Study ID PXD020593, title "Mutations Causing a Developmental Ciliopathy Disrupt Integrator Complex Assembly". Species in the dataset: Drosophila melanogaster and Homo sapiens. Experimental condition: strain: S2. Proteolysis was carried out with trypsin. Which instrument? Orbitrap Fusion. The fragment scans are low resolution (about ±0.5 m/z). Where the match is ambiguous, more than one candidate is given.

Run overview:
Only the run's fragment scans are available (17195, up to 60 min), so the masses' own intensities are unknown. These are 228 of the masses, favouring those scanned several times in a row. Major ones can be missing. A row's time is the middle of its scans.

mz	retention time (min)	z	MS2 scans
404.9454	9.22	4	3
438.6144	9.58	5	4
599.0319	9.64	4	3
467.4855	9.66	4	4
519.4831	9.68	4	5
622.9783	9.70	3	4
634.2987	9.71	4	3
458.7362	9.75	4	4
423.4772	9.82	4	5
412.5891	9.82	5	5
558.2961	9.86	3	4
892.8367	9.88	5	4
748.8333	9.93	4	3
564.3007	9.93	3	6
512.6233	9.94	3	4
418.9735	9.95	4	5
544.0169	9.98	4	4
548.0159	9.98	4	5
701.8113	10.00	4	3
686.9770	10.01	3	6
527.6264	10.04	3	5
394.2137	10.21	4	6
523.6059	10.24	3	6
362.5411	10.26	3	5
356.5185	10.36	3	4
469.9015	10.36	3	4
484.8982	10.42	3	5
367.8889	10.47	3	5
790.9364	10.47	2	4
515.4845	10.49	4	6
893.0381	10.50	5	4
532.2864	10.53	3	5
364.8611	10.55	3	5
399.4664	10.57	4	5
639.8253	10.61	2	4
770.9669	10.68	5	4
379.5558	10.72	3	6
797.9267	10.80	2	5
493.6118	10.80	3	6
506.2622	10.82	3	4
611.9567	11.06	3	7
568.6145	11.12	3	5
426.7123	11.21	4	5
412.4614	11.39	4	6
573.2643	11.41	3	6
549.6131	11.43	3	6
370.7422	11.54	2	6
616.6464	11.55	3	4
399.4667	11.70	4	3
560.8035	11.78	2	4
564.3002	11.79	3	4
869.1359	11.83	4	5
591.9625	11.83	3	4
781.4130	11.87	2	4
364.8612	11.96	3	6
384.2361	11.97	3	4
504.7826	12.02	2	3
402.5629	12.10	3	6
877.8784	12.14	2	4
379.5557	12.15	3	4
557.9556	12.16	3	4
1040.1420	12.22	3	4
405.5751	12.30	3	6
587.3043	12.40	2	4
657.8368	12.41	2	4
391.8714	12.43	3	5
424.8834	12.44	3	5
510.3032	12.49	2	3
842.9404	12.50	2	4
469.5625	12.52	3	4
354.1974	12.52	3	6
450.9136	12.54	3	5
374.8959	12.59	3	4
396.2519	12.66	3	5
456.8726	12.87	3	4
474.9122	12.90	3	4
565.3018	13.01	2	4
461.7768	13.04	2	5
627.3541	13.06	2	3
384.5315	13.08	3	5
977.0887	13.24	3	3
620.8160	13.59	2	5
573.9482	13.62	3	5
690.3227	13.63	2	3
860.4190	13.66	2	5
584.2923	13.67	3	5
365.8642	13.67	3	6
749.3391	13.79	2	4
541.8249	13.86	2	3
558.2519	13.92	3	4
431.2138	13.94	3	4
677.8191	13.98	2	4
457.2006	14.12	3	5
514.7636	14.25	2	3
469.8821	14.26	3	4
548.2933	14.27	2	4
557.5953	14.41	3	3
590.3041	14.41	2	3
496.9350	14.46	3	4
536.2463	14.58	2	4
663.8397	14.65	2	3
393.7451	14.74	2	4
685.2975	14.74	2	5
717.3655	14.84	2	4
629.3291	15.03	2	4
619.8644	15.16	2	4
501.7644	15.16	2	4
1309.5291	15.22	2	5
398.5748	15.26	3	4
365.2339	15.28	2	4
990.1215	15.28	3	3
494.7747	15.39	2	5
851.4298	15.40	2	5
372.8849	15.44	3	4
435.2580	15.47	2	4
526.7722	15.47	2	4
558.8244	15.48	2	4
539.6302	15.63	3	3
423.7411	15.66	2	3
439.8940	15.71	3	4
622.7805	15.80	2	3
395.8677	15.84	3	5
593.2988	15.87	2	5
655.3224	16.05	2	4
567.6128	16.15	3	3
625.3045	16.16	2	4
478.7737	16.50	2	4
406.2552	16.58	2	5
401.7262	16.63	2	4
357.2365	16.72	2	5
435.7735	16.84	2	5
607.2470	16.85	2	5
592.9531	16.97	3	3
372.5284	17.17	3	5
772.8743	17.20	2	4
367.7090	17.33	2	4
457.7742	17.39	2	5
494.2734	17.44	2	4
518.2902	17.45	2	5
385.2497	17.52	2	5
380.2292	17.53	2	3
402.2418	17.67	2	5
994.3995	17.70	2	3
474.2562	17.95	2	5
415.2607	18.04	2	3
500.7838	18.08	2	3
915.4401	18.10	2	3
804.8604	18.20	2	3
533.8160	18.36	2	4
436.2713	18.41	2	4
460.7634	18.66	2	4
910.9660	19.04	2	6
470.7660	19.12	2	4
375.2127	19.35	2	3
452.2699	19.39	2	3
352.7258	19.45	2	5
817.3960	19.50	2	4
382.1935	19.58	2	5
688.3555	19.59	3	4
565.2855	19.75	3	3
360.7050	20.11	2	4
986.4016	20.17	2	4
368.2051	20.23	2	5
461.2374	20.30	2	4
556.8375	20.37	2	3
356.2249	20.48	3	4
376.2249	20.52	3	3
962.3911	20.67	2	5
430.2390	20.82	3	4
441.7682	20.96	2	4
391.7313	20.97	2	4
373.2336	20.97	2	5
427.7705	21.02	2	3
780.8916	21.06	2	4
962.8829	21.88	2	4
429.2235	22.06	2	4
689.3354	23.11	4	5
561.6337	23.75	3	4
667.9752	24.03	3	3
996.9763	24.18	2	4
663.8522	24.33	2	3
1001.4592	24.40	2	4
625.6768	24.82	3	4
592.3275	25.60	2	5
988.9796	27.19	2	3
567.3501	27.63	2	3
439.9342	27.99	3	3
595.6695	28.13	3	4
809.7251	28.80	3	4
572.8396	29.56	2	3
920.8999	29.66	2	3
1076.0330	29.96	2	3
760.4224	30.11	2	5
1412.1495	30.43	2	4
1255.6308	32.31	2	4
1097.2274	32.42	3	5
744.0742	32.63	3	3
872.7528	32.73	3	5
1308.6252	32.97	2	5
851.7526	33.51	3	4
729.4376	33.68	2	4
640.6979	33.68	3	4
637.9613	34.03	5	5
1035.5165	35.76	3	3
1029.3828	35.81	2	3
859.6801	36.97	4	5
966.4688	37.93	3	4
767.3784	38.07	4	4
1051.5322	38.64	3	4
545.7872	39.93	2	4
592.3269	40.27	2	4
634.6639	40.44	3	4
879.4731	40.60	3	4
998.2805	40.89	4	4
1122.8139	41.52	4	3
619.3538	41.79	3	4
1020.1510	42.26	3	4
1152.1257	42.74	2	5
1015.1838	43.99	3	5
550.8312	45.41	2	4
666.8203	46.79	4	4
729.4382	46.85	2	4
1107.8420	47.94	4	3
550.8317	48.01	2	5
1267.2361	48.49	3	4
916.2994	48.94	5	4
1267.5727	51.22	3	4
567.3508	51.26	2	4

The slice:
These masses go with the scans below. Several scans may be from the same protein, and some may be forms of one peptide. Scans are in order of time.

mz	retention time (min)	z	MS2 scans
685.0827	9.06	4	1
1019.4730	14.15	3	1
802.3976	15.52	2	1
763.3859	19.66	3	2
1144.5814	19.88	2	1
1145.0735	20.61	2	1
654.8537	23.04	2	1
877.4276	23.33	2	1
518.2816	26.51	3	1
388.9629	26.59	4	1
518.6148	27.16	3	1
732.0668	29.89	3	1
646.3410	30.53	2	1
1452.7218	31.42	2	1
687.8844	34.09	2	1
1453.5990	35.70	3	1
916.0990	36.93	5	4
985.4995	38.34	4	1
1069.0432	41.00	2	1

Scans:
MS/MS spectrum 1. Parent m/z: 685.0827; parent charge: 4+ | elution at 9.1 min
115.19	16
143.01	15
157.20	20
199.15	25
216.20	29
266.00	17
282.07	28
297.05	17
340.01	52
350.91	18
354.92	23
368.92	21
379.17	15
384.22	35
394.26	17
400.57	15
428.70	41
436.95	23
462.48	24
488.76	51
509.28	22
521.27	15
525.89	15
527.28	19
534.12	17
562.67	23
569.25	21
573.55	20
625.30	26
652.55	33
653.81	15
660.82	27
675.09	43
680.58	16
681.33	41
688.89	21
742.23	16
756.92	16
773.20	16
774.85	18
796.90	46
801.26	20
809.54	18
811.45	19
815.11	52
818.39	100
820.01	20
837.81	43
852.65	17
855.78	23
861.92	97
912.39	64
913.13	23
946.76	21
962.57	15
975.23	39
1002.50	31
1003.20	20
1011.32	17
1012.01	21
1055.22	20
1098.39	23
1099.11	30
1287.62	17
Peak assignments: a2 = 115.19, b2 = 143.01, y3-H2O = 394.26, y4 = 509.28, y19(3+) = 675.09, y14(2+) = 774.85, y15-H2O(2+) = 809.54, y15(2+) = 818.39, y16(2+) = 861.92, y17(2+) = 912.39, y19(2+) = 1011.32, y20(2+) = 1055.22, y21(2+) = 1098.39, y11 = 1287.62
Proposed peptides:
#1 AASQALSSPTTSSSSSSNTTTHHPHKK	confident, 99%
Protein: Checkpoint suppressor 1-like, isoform A (CHES-1-like, Q9W3Q5)

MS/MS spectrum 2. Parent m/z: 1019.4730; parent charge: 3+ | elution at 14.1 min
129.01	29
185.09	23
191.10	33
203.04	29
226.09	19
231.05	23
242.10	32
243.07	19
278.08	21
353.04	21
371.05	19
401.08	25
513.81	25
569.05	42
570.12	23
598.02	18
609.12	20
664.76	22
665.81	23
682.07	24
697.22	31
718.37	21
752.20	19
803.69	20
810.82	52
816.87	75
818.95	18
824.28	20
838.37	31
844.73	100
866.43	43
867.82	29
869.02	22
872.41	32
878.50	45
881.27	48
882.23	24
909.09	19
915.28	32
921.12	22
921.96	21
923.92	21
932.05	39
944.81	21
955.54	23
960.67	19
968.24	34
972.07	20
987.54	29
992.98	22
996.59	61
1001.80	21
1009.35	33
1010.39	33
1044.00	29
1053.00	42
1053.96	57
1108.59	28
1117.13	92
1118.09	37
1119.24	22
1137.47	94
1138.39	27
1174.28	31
Peak assignments: no ion series assigned
Proposed peptides: unknown

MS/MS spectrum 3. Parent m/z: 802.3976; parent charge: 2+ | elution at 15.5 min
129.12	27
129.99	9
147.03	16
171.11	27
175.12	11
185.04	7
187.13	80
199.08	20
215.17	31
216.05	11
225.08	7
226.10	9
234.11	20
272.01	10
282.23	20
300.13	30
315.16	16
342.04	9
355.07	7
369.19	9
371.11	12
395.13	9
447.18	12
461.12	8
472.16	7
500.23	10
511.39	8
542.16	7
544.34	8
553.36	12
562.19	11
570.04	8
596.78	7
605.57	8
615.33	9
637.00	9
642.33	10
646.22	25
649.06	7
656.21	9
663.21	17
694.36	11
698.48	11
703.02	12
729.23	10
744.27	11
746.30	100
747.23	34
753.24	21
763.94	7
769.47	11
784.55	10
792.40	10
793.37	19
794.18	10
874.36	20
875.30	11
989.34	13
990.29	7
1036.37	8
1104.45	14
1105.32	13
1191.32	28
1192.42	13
Peak assignments: a2 = 171.11, y1 = 175.12, b2 = 199.08, b3 = 300.13, b4-H2O = 395.13, y5 = 461.12, a5 = 472.16, b5 = 500.23, y6 = 562.19, b6 = 615.33, y8-NH3 = 729.23, y8 = 746.30, y8 iso1 = 747.23, precursor-H2O(2+) = 793.37, y9 = 874.36, y9 iso1 = 875.30, y10 = 989.34, y10 iso1 = 990.29, y11 = 1104.45, y12 = 1191.32, y12 iso1 = 1192.42
Proposed peptides:
#1 VVTLSDDQPSTSAGAR	confident, 99%
Protein: LD43541p (Phf7, Q9W5W9)

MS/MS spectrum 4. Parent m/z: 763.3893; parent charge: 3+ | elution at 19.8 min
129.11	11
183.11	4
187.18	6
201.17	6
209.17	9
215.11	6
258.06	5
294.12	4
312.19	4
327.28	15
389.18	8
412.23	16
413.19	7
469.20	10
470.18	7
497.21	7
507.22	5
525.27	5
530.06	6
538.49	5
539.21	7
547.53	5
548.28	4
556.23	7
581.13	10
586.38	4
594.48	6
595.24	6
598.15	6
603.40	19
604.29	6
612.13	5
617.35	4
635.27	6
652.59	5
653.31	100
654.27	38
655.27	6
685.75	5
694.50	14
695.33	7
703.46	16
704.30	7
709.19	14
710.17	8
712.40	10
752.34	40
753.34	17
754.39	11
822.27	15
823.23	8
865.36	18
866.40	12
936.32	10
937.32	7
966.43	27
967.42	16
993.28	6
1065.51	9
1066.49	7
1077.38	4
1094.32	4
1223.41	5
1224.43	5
Peak assignments: y7(2+) = 327.28, y4 = 412.23, y5 = 469.20, b9(2+) = 497.21, y6-NH3 = 539.21, y6 = 556.23, b5 = 581.13, b11-H2O(2+) = 603.40, b11(2+) = 612.13, y7-H2O = 635.27, y7 = 653.31, y7 iso1 = 654.27, b13-H2O(2+) = 703.46, b6 = 709.19, b6 iso1 = 710.17, b13(2+) = 712.40, y8 = 752.34, y8 iso1 = 753.34, b7 = 822.27, b7 iso1 = 823.23, y9 = 865.36, y9 iso1 = 866.40, b8 = 936.32, y10 = 966.43, y10 iso1 = 967.42, b9 = 993.28, y11 = 1065.51, y11 iso1 = 1066.49, b10-NH3 = 1077.38, b10 = 1094.32, b11 = 1223.41
Proposed peptides:
#1 AHEDQQLNGTEVTIVPSGPPAK	confident, 99%
Protein: Metastasis-associated protein MTA3 (MTA1-like, A0A0B4KG70)

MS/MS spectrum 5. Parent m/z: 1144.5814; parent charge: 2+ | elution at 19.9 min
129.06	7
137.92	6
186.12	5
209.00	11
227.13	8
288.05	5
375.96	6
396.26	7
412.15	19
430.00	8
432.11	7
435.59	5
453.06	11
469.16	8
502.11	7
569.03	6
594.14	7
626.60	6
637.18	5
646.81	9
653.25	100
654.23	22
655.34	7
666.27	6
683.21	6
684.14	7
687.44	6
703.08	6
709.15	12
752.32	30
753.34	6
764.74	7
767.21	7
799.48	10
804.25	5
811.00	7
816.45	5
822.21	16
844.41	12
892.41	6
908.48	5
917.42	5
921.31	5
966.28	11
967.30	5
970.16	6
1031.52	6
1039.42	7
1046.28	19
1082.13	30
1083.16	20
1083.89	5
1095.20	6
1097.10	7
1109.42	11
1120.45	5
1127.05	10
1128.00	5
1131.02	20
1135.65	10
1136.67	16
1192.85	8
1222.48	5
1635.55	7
The same neutral mass as scan 4, at another charge and at about the same time. The peaks in common include that scan's b6, b7, y4, y5, y7, y8 and y10.
Peak assignments: y1-H2O = 129.06, b2 = 209.00, y4 = 412.15, b4 = 453.06, y5 = 469.16, y7 = 653.25, y7 iso1 = 654.23, b6 = 709.15, y8 = 752.32, y8 iso1 = 753.34, b7-H2O = 804.25, b7 = 822.21, y10 = 966.28, y10 iso1 = 967.30, y20-H2O(2+) = 1031.52, y21(2+) = 1109.42, precursor-H2O(2+) = 1135.65
Proposed peptides:
#1 AHEDQQLNGTEVTIVPSGPPAK	fairly confident, 90%
Protein: Metastasis-associated protein MTA3 (MTA1-like, A0A0B4KG70)

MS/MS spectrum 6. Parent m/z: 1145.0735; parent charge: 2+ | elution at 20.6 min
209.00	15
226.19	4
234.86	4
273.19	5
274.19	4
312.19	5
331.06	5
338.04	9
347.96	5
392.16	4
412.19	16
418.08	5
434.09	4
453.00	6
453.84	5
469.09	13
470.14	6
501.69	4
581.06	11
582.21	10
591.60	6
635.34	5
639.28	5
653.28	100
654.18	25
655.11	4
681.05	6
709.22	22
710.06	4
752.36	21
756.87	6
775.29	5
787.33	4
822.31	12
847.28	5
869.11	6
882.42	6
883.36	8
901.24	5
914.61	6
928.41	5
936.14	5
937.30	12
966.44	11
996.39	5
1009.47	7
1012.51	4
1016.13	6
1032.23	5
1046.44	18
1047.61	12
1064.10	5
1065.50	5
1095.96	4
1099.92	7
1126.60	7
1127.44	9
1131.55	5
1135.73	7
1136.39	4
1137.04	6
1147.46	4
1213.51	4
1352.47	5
Relative to scan 5, this peptide measures about 0.98 Da heavier. The peaks in common include that scan's b4, b6, b7, y4, y5, y7, y8 and y10.
Peak assignments: b2 = 209.00, b3 = 338.04, y4 = 412.19, b4 = 453.00, y5 = 469.09, y5 iso1 = 470.14, b5 = 581.06, y7-H2O = 635.34, y7 = 653.28, y7 iso1 = 654.18, b6 = 709.22, b6 iso1 = 710.06, y8 = 752.36, b7 = 822.31, b8 = 937.30, y10 = 966.44, y11 = 1065.50
Proposed peptides:
#1 AHEDQQLN[+0.9840]GTEVTIVPSGPPAK	fairly confident, 95%
Protein: Metastasis-associated protein MTA3 (MTA1-like, A0A0B4KG70)

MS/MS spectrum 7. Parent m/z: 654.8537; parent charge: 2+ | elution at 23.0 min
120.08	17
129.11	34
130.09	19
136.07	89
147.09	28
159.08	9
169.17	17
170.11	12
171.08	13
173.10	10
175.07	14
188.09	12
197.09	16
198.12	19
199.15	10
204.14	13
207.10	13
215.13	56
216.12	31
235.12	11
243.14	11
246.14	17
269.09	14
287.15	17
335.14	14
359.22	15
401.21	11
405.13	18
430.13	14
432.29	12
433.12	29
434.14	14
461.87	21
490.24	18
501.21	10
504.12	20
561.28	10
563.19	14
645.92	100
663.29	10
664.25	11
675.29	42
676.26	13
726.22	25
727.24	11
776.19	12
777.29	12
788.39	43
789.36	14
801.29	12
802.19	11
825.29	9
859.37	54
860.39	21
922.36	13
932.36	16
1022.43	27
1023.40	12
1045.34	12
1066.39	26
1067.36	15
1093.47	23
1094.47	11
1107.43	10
Peak assignments: y1-H2O = 129.11, imm(Y) = 136.07, y1 = 147.09, a2 = 188.09, b2-H2O = 198.12, y2 = 246.14, b3-H2O = 269.09, b3 = 287.15, y3 = 359.22, b4-NH3 = 433.12, y4 = 490.24, b5-NH3 = 504.12, y5 = 561.28, precursor-H2O(2+) = 645.92, y6 = 675.29, y6 iso1 = 676.26, y7 = 788.39, y7 iso1 = 789.36, b8-H2O = 801.29, y8 = 859.37, y8 iso1 = 860.39, b9-H2O = 932.36, y9 = 1022.43, y9 iso1 = 1023.40, y10 = 1093.47, y10 iso1 = 1094.47
Proposed peptides:
#1 QSAYAINAMLVK	confident, 99%
Protein: Metastasis-associated protein MTA3 (MTA1-like, A0A0B4KG70)

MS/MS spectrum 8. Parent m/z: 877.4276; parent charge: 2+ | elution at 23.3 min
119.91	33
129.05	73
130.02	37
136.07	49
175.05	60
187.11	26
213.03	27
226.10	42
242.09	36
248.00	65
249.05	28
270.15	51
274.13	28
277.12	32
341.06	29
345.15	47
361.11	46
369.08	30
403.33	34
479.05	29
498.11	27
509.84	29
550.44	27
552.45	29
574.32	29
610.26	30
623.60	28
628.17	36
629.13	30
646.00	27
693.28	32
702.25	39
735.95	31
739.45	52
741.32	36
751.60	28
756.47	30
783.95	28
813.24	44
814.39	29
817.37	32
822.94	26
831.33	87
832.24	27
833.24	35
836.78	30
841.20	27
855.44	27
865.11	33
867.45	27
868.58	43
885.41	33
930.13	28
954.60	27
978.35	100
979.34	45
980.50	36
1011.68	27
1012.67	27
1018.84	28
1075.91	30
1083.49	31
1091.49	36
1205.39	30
Peak assignments: imm(F) = 119.91, y1 = 175.05, b2 = 248.00, y2 = 274.13, y3 = 345.15, b3 = 361.11, y5 = 574.32, y6 = 702.25, y7 = 831.33, y7 iso1 = 832.24, precursor-H2O(2+) = 868.58, y8 = 978.35, y8 iso1 = 979.34, y9 = 1091.49
Proposed peptides:
#1 SC[+57.0215]LSTNLFEQQTAVR	confident, 99%
Protein: Integrator complex subunit 5 (omd, Q9VFS6)

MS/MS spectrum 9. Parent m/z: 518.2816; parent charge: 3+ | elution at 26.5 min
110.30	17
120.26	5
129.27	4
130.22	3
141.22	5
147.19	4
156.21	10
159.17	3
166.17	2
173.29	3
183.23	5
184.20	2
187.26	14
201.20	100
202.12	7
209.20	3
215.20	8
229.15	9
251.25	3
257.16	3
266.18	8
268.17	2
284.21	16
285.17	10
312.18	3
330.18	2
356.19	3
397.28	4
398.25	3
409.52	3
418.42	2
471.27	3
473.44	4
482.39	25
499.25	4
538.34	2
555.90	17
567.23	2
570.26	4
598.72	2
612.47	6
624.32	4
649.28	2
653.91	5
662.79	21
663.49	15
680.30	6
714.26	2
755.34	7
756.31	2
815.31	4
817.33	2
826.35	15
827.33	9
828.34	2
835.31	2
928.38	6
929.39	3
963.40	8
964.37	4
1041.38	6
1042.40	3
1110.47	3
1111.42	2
Peak assignments: imm(H) = 110.30, y1 = 147.19, a2 = 201.20, b2 = 229.15, y2 = 284.21, b3-H2O = 312.18, b3 = 330.18, y3 = 397.28, y8(2+) = 482.39, y9(2+) = 555.90, y10(2+) = 612.47, y5 = 624.32, y11(2+) = 662.79, y6 = 755.34, y6 iso1 = 756.31, y7 = 826.35, y7 iso1 = 827.33, y8 = 963.40, y8 iso1 = 964.37, y9 = 1110.47, y9 iso1 = 1111.42
Proposed peptides:
#1 DITLFHAMNILHK	confident, 99%
Protein: Metastasis-associated protein MTA3 (MTA1-like, A0A0B4KG70)

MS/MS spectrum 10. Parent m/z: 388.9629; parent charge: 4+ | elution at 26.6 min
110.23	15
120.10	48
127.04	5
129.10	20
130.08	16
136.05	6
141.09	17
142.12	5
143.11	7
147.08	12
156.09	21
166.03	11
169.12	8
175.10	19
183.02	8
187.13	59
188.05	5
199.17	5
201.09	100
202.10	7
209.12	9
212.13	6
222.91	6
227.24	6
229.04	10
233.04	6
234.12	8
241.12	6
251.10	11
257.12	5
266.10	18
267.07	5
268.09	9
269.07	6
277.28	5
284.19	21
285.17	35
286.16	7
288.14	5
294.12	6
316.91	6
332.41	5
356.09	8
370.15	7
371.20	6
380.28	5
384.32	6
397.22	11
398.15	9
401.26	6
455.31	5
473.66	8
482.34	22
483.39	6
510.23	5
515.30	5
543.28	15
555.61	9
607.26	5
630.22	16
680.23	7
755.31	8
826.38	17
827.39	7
Same neutral mass as scan 9, in a different charge state and at about the same time. Shared peaks include that scan's b2, y1, y2, y3, y6, y7 and y8(2+).
Peak assignments: imm(F) = 120.10, y1-H2O = 129.10, y1 = 147.08, y3(2+) = 199.17, a2 = 201.09, b2 = 229.04, y2-H2O = 266.10, y2 = 284.19, y3 = 397.22, y8(2+) = 482.34, y4 = 510.23, y6 = 755.31, y7 = 826.38, y7 iso1 = 827.39
Proposed peptides:
#1 DITLFHAMNILHK	confident, 99%
Protein: Metastasis-associated protein MTA3 (MTA1-like, A0A0B4KG70)

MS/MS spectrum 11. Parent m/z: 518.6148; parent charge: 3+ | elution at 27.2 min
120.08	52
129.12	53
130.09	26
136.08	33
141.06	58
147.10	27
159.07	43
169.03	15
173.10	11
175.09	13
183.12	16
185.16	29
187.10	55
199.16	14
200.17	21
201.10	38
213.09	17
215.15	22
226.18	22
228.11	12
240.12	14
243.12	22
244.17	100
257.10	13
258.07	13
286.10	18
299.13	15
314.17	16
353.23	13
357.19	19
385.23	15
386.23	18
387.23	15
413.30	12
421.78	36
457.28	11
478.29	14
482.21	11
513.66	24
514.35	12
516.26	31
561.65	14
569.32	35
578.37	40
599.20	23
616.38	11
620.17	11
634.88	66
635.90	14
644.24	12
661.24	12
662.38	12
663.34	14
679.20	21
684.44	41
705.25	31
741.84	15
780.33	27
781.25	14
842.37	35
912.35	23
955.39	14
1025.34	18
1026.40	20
Peak assignments: imm(F) = 120.08, y1-H2O = 129.12, y1 = 147.10, a2 = 159.07, b2-H2O = 169.03, b2 = 187.10, y2-H2O = 226.18, y2 = 244.17, a3 = 258.07, b3 = 286.10, y6(2+) = 353.23, y3 = 357.19, y7(2+) = 421.78, y8(2+) = 478.29, y9(2+) = 513.66, y10(2+) = 578.37, b6 or b11(2+) = 599.20, y11(2+) = 634.88, y12(2+) = 684.44, y6 = 705.25, y13(2+) = 741.84, y7 = 842.37, y8 = 955.39, y9 = 1026.40
Proposed peptides:
#1 ADVLEALHSNFLPK	confident, 99%
Protein: Cullin 3, isoform F (Cul3, Q8IP45)

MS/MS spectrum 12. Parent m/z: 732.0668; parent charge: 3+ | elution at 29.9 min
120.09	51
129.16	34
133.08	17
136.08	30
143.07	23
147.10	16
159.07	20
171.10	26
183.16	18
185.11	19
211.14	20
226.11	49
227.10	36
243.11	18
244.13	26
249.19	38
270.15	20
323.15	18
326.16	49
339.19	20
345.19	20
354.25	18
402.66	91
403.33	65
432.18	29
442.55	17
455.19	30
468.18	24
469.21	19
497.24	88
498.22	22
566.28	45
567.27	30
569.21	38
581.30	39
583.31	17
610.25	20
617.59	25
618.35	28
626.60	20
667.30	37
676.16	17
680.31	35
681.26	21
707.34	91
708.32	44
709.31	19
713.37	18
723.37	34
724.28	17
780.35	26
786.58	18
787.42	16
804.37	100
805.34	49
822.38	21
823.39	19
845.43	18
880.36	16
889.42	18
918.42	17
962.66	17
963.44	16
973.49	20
Peak assignments: b2 = 143.07, y4(2+) = 249.19, y6(2+) = 354.25, y4 = 497.24, y4 iso1 = 498.22, y5 or b6 = 610.25, y6 = 707.34, y6 iso1 = 708.32, b7 = 723.37, b7 iso1 = 724.28, y7 = 804.37, y7 iso1 = 805.34, b8 = 822.38, y8 = 918.42
Proposed peptides:
#1 AAPQLEIVPLDENPPLPPQR	fairly confident, 90%
Protein: Ribosome biogenesis protein BRX1 homolog (CG11583, Q9VZE6)

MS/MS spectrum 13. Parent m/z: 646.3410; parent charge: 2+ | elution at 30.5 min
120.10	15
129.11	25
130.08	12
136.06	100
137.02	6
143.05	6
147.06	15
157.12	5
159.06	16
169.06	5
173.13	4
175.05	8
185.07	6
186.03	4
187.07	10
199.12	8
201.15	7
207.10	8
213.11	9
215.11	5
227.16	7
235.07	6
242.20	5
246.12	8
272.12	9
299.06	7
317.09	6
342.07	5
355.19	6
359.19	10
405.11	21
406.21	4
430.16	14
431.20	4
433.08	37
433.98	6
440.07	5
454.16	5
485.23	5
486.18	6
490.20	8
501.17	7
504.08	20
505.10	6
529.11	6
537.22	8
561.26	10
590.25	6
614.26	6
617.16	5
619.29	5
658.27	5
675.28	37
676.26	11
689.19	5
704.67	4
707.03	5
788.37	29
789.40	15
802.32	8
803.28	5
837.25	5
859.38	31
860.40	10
Against scan 7, the neutral mass is about 17.03 Da lighter. Recurring here: that scan's y1, y2, y3, y4, y5, y6, y7 and y8.
Peak assignments: imm(Y) = 136.06, y1 = 147.06, b2 = 199.12, y2 = 246.12, y3-NH3 = 342.07, y3 = 359.19, a4 = 405.11, y8(2+) = 430.16, b4 = 433.08, b4 iso1 = 433.98, b5-H2O = 486.18, y4 = 490.20, b5 = 504.08, b5 iso1 = 505.10, y5 = 561.26, b6 = 617.16, y6-NH3 = 658.27, y6 = 675.28, y6 iso1 = 676.26, y7 = 788.37, y7 iso1 = 789.40, b8 = 802.32, b8 iso1 = 803.28, y8 = 859.38, y8 iso1 = 860.40
Proposed peptides:
#1 [-17.0265]-QSAYAINAMLVK	confident, 99%
Protein: Metastasis-associated protein MTA3 (MTA1-like, A0A0B4KG70)

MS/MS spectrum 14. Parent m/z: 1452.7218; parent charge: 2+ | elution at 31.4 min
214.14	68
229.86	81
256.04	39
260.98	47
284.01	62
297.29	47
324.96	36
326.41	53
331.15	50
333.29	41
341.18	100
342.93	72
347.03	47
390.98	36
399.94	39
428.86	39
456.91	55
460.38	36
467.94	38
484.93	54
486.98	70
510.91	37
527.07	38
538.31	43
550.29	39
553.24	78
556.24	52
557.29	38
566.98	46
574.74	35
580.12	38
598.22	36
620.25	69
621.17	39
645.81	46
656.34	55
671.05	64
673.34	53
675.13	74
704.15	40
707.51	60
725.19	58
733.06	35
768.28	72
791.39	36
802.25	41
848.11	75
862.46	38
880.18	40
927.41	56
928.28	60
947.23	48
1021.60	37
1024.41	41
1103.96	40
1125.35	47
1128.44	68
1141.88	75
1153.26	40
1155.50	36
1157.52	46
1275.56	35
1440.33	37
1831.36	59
Peak assignments: b4 = 333.29, y3 = 390.98, y5 = 620.25, y17(2+) = 880.18, y8 = 947.23
Proposed peptides:
#1 SSSAASTPTATLAGLATTPTAVVDLNDDEK	fairly confident, 90%
Protein: Metastasis-associated protein MTA3 (MTA1-like, A0A0B4KG70)

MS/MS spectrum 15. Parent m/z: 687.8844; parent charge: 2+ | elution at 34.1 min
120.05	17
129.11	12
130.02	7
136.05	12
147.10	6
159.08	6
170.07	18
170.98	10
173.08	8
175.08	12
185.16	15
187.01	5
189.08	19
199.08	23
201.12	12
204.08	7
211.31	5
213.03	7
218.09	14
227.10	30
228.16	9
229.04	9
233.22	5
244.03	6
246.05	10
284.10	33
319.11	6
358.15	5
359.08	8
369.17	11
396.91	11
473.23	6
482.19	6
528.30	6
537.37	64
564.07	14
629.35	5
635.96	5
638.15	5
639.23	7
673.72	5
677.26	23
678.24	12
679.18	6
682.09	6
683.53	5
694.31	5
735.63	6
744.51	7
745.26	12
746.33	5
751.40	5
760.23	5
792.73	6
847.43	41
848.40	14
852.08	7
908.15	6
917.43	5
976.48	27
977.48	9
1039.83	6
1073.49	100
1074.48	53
Peak assignments: imm(F) = 120.05, y1 = 175.08, b2 = 189.08, b3-H2O = 284.10, b5 = 528.30, y9(2+) = 537.37, y5 = 677.26, y5 iso1 = 678.24, y7 = 847.43, y7 iso1 = 848.40, y8 = 976.48, y8 iso1 = 977.48, y9 = 1073.49, y9 iso1 = 1074.48
Proposed peptides:
#1 TSIPEGILEFIR	confident, 99%
Protein: General transcription and DNA repair factor IIH helicase/translocase subunit XPB (hay, Q02870)

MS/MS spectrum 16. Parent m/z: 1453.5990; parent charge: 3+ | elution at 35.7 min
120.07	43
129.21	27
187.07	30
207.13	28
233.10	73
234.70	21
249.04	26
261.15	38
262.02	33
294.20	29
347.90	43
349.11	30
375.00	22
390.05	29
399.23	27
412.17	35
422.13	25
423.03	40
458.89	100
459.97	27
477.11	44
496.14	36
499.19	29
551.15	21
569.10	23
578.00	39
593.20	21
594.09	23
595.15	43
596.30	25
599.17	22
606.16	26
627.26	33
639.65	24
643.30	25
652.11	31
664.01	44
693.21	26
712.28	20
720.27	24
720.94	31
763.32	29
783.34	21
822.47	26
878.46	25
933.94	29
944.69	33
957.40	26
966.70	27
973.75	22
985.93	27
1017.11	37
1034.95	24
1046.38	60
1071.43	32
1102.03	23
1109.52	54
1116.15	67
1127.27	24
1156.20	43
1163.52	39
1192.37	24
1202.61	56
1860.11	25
Peak assignments: imm(F) = 120.07, y1-H2O = 129.21, a2 = 233.10, b2 = 261.15, y2 = 294.20, b3-H2O = 390.05, y3 = 423.03, b4-H2O = 477.11, y5 = 593.20, y20(3+) or b14(2+) = 783.34, y7 = 822.47
Proposed peptides:
#1 EMFSFN[+0.9840]PDLVDDGPMEEGDAAFDVYNREDDDDNAVEFK	tentative, 40%
#2 EMFSFNPDLVDDGPMEEGDAAFDVYN[+0.9840]REDDDDNAVEFK	doubtful, 10%
#3 anything else	tentative, 50%
Protein: Zinc finger CCCH domain-containing protein 15 homolog (CG8635, Q7JWR9), if the peptide is right

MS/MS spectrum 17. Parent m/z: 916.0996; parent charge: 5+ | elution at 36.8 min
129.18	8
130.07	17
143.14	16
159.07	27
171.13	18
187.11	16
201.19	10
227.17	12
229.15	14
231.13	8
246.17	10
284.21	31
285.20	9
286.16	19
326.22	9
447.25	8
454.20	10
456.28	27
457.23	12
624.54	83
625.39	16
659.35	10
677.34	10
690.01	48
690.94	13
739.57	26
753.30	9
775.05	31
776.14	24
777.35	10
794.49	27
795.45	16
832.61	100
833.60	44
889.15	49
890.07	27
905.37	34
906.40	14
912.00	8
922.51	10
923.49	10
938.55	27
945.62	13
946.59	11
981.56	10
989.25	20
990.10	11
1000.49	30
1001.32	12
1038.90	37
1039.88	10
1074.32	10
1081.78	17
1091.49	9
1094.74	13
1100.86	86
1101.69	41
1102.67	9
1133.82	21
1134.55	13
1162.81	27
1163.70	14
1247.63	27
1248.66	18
Peak assignments: no ion series assigned
Proposed peptides: not identified

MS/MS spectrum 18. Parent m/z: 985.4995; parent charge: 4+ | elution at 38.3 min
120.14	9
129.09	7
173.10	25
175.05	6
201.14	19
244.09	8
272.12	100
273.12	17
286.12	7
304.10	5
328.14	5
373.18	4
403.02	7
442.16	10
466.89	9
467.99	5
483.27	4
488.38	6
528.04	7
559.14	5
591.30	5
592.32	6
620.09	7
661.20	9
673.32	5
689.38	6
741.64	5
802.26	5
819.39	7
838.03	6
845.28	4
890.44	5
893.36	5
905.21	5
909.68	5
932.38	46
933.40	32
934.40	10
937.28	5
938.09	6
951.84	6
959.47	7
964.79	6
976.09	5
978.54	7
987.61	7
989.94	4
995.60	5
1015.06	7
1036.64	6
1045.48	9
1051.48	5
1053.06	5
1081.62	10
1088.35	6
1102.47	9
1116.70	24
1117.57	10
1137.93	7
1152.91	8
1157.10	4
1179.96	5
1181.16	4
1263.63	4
Peak assignments: imm(F) = 120.14, a2 = 173.10, y1 = 175.05, b2 = 201.14, a3 = 244.09, y2 or b3 = 272.12, b4 = 403.02, y8(2+) = 466.89, b6 = 591.30, b9 = 890.44, y8 = 932.38, y8 iso1 = 933.40, b10-H2O = 959.47, y9 = 1045.48, y19-H2O(2+) = 1081.62, y10 = 1116.70, y10 iso1 = 1117.57, y11 = 1263.63
Proposed peptides:
#1 TVAMTSPDSSTESQSLHILPDYMLAFAIPVLVHDPR	fairly confident, 90%
Protein: Precocious dissociation of sisters 5, isoform A (pds5, A1Z8S6)

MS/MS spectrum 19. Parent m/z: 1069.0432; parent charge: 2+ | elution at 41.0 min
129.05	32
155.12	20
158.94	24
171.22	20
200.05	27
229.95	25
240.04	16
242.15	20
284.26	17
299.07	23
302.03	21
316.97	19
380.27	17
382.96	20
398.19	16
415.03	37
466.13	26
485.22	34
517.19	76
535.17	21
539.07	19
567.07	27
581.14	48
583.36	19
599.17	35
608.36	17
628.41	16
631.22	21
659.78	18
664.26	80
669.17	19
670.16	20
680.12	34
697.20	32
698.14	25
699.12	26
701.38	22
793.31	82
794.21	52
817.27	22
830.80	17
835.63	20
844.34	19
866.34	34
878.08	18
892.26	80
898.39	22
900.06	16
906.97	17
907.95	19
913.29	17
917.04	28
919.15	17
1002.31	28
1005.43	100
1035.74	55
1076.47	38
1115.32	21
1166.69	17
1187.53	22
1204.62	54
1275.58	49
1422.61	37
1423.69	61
Peak assignments: y1-H2O = 129.05, y2-H2O = 242.15, b4 = 415.03, y5 = 517.19, b6-NH3 = 599.17, y6 = 664.26, b7-H2O = 697.20, y7 = 793.31, y7 iso1 = 794.21, b8-H2O = 844.34, y8 = 892.26, y9 = 1005.43, y10 = 1076.47, b11-NH3 = 1115.32, y11-NH3 = 1187.53, y11 = 1204.62, y12 = 1275.58, y13 = 1422.61
Proposed peptides:
#1 LGEDNSVFAQALVEFGEALK	confident, 99%
Protein: Endophilin-A (EndoA, Q8T390)

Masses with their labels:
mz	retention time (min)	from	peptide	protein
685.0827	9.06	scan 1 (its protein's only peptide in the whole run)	AASQALSSPTTSSSSSSNTTTHHPHKK	CHES-1-like (rests on one peptide)
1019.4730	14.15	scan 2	unknown	-
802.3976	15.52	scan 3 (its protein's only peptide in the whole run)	VVTLSDDQPSTSAGAR	Phf7 (rests on one peptide)
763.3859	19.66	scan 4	AHEDQQLNGTEVTIVPSGPPAK	MTA1-like
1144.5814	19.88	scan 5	AHEDQQLNGTEVTIVPSGPPAK	MTA1-like
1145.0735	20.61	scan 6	AHEDQQLN[+0.9840]GTEVTIVPSGPPAK	MTA1-like
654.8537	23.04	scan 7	QSAYAINAMLVK	MTA1-like
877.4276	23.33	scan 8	SC[+57.0215]LSTNLFEQQTAVR	omd
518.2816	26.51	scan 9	DITLFHAMNILHK	MTA1-like
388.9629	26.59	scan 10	DITLFHAMNILHK	MTA1-like
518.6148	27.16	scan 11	ADVLEALHSNFLPK	Cul3
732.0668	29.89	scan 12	AAPQLEIVPLDENPPLPPQR	CG11583
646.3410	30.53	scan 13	[-17.0265]-QSAYAINAMLVK	MTA1-like
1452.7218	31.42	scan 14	SSSAASTPTATLAGLATTPTAVVDLNDDEK	MTA1-like
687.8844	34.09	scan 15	TSIPEGILEFIR	hay
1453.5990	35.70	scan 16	EMFSFN[+0.9840]PDLVDDGPMEEGDAAFDVYNREDDDDNAVEFK (only a guess)	CG8635, if the peptide is right
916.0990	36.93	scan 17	unknown	-
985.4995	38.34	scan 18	TVAMTSPDSSTESQSLHILPDYMLAFAIPVLVHDPR	pds5
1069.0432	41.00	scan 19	LGEDNSVFAQALVEFGEALK	EndoA

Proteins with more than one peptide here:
- Scans 4, 5, 6, 7, 9, 10, 13 and 14: 4 peptides of Metastasis-associated protein MTA3 (MTA1-like, A0A0B4KG70). These scans cover residues 313-325, 513-542, 623-634 and 744-765 of its 922 residues.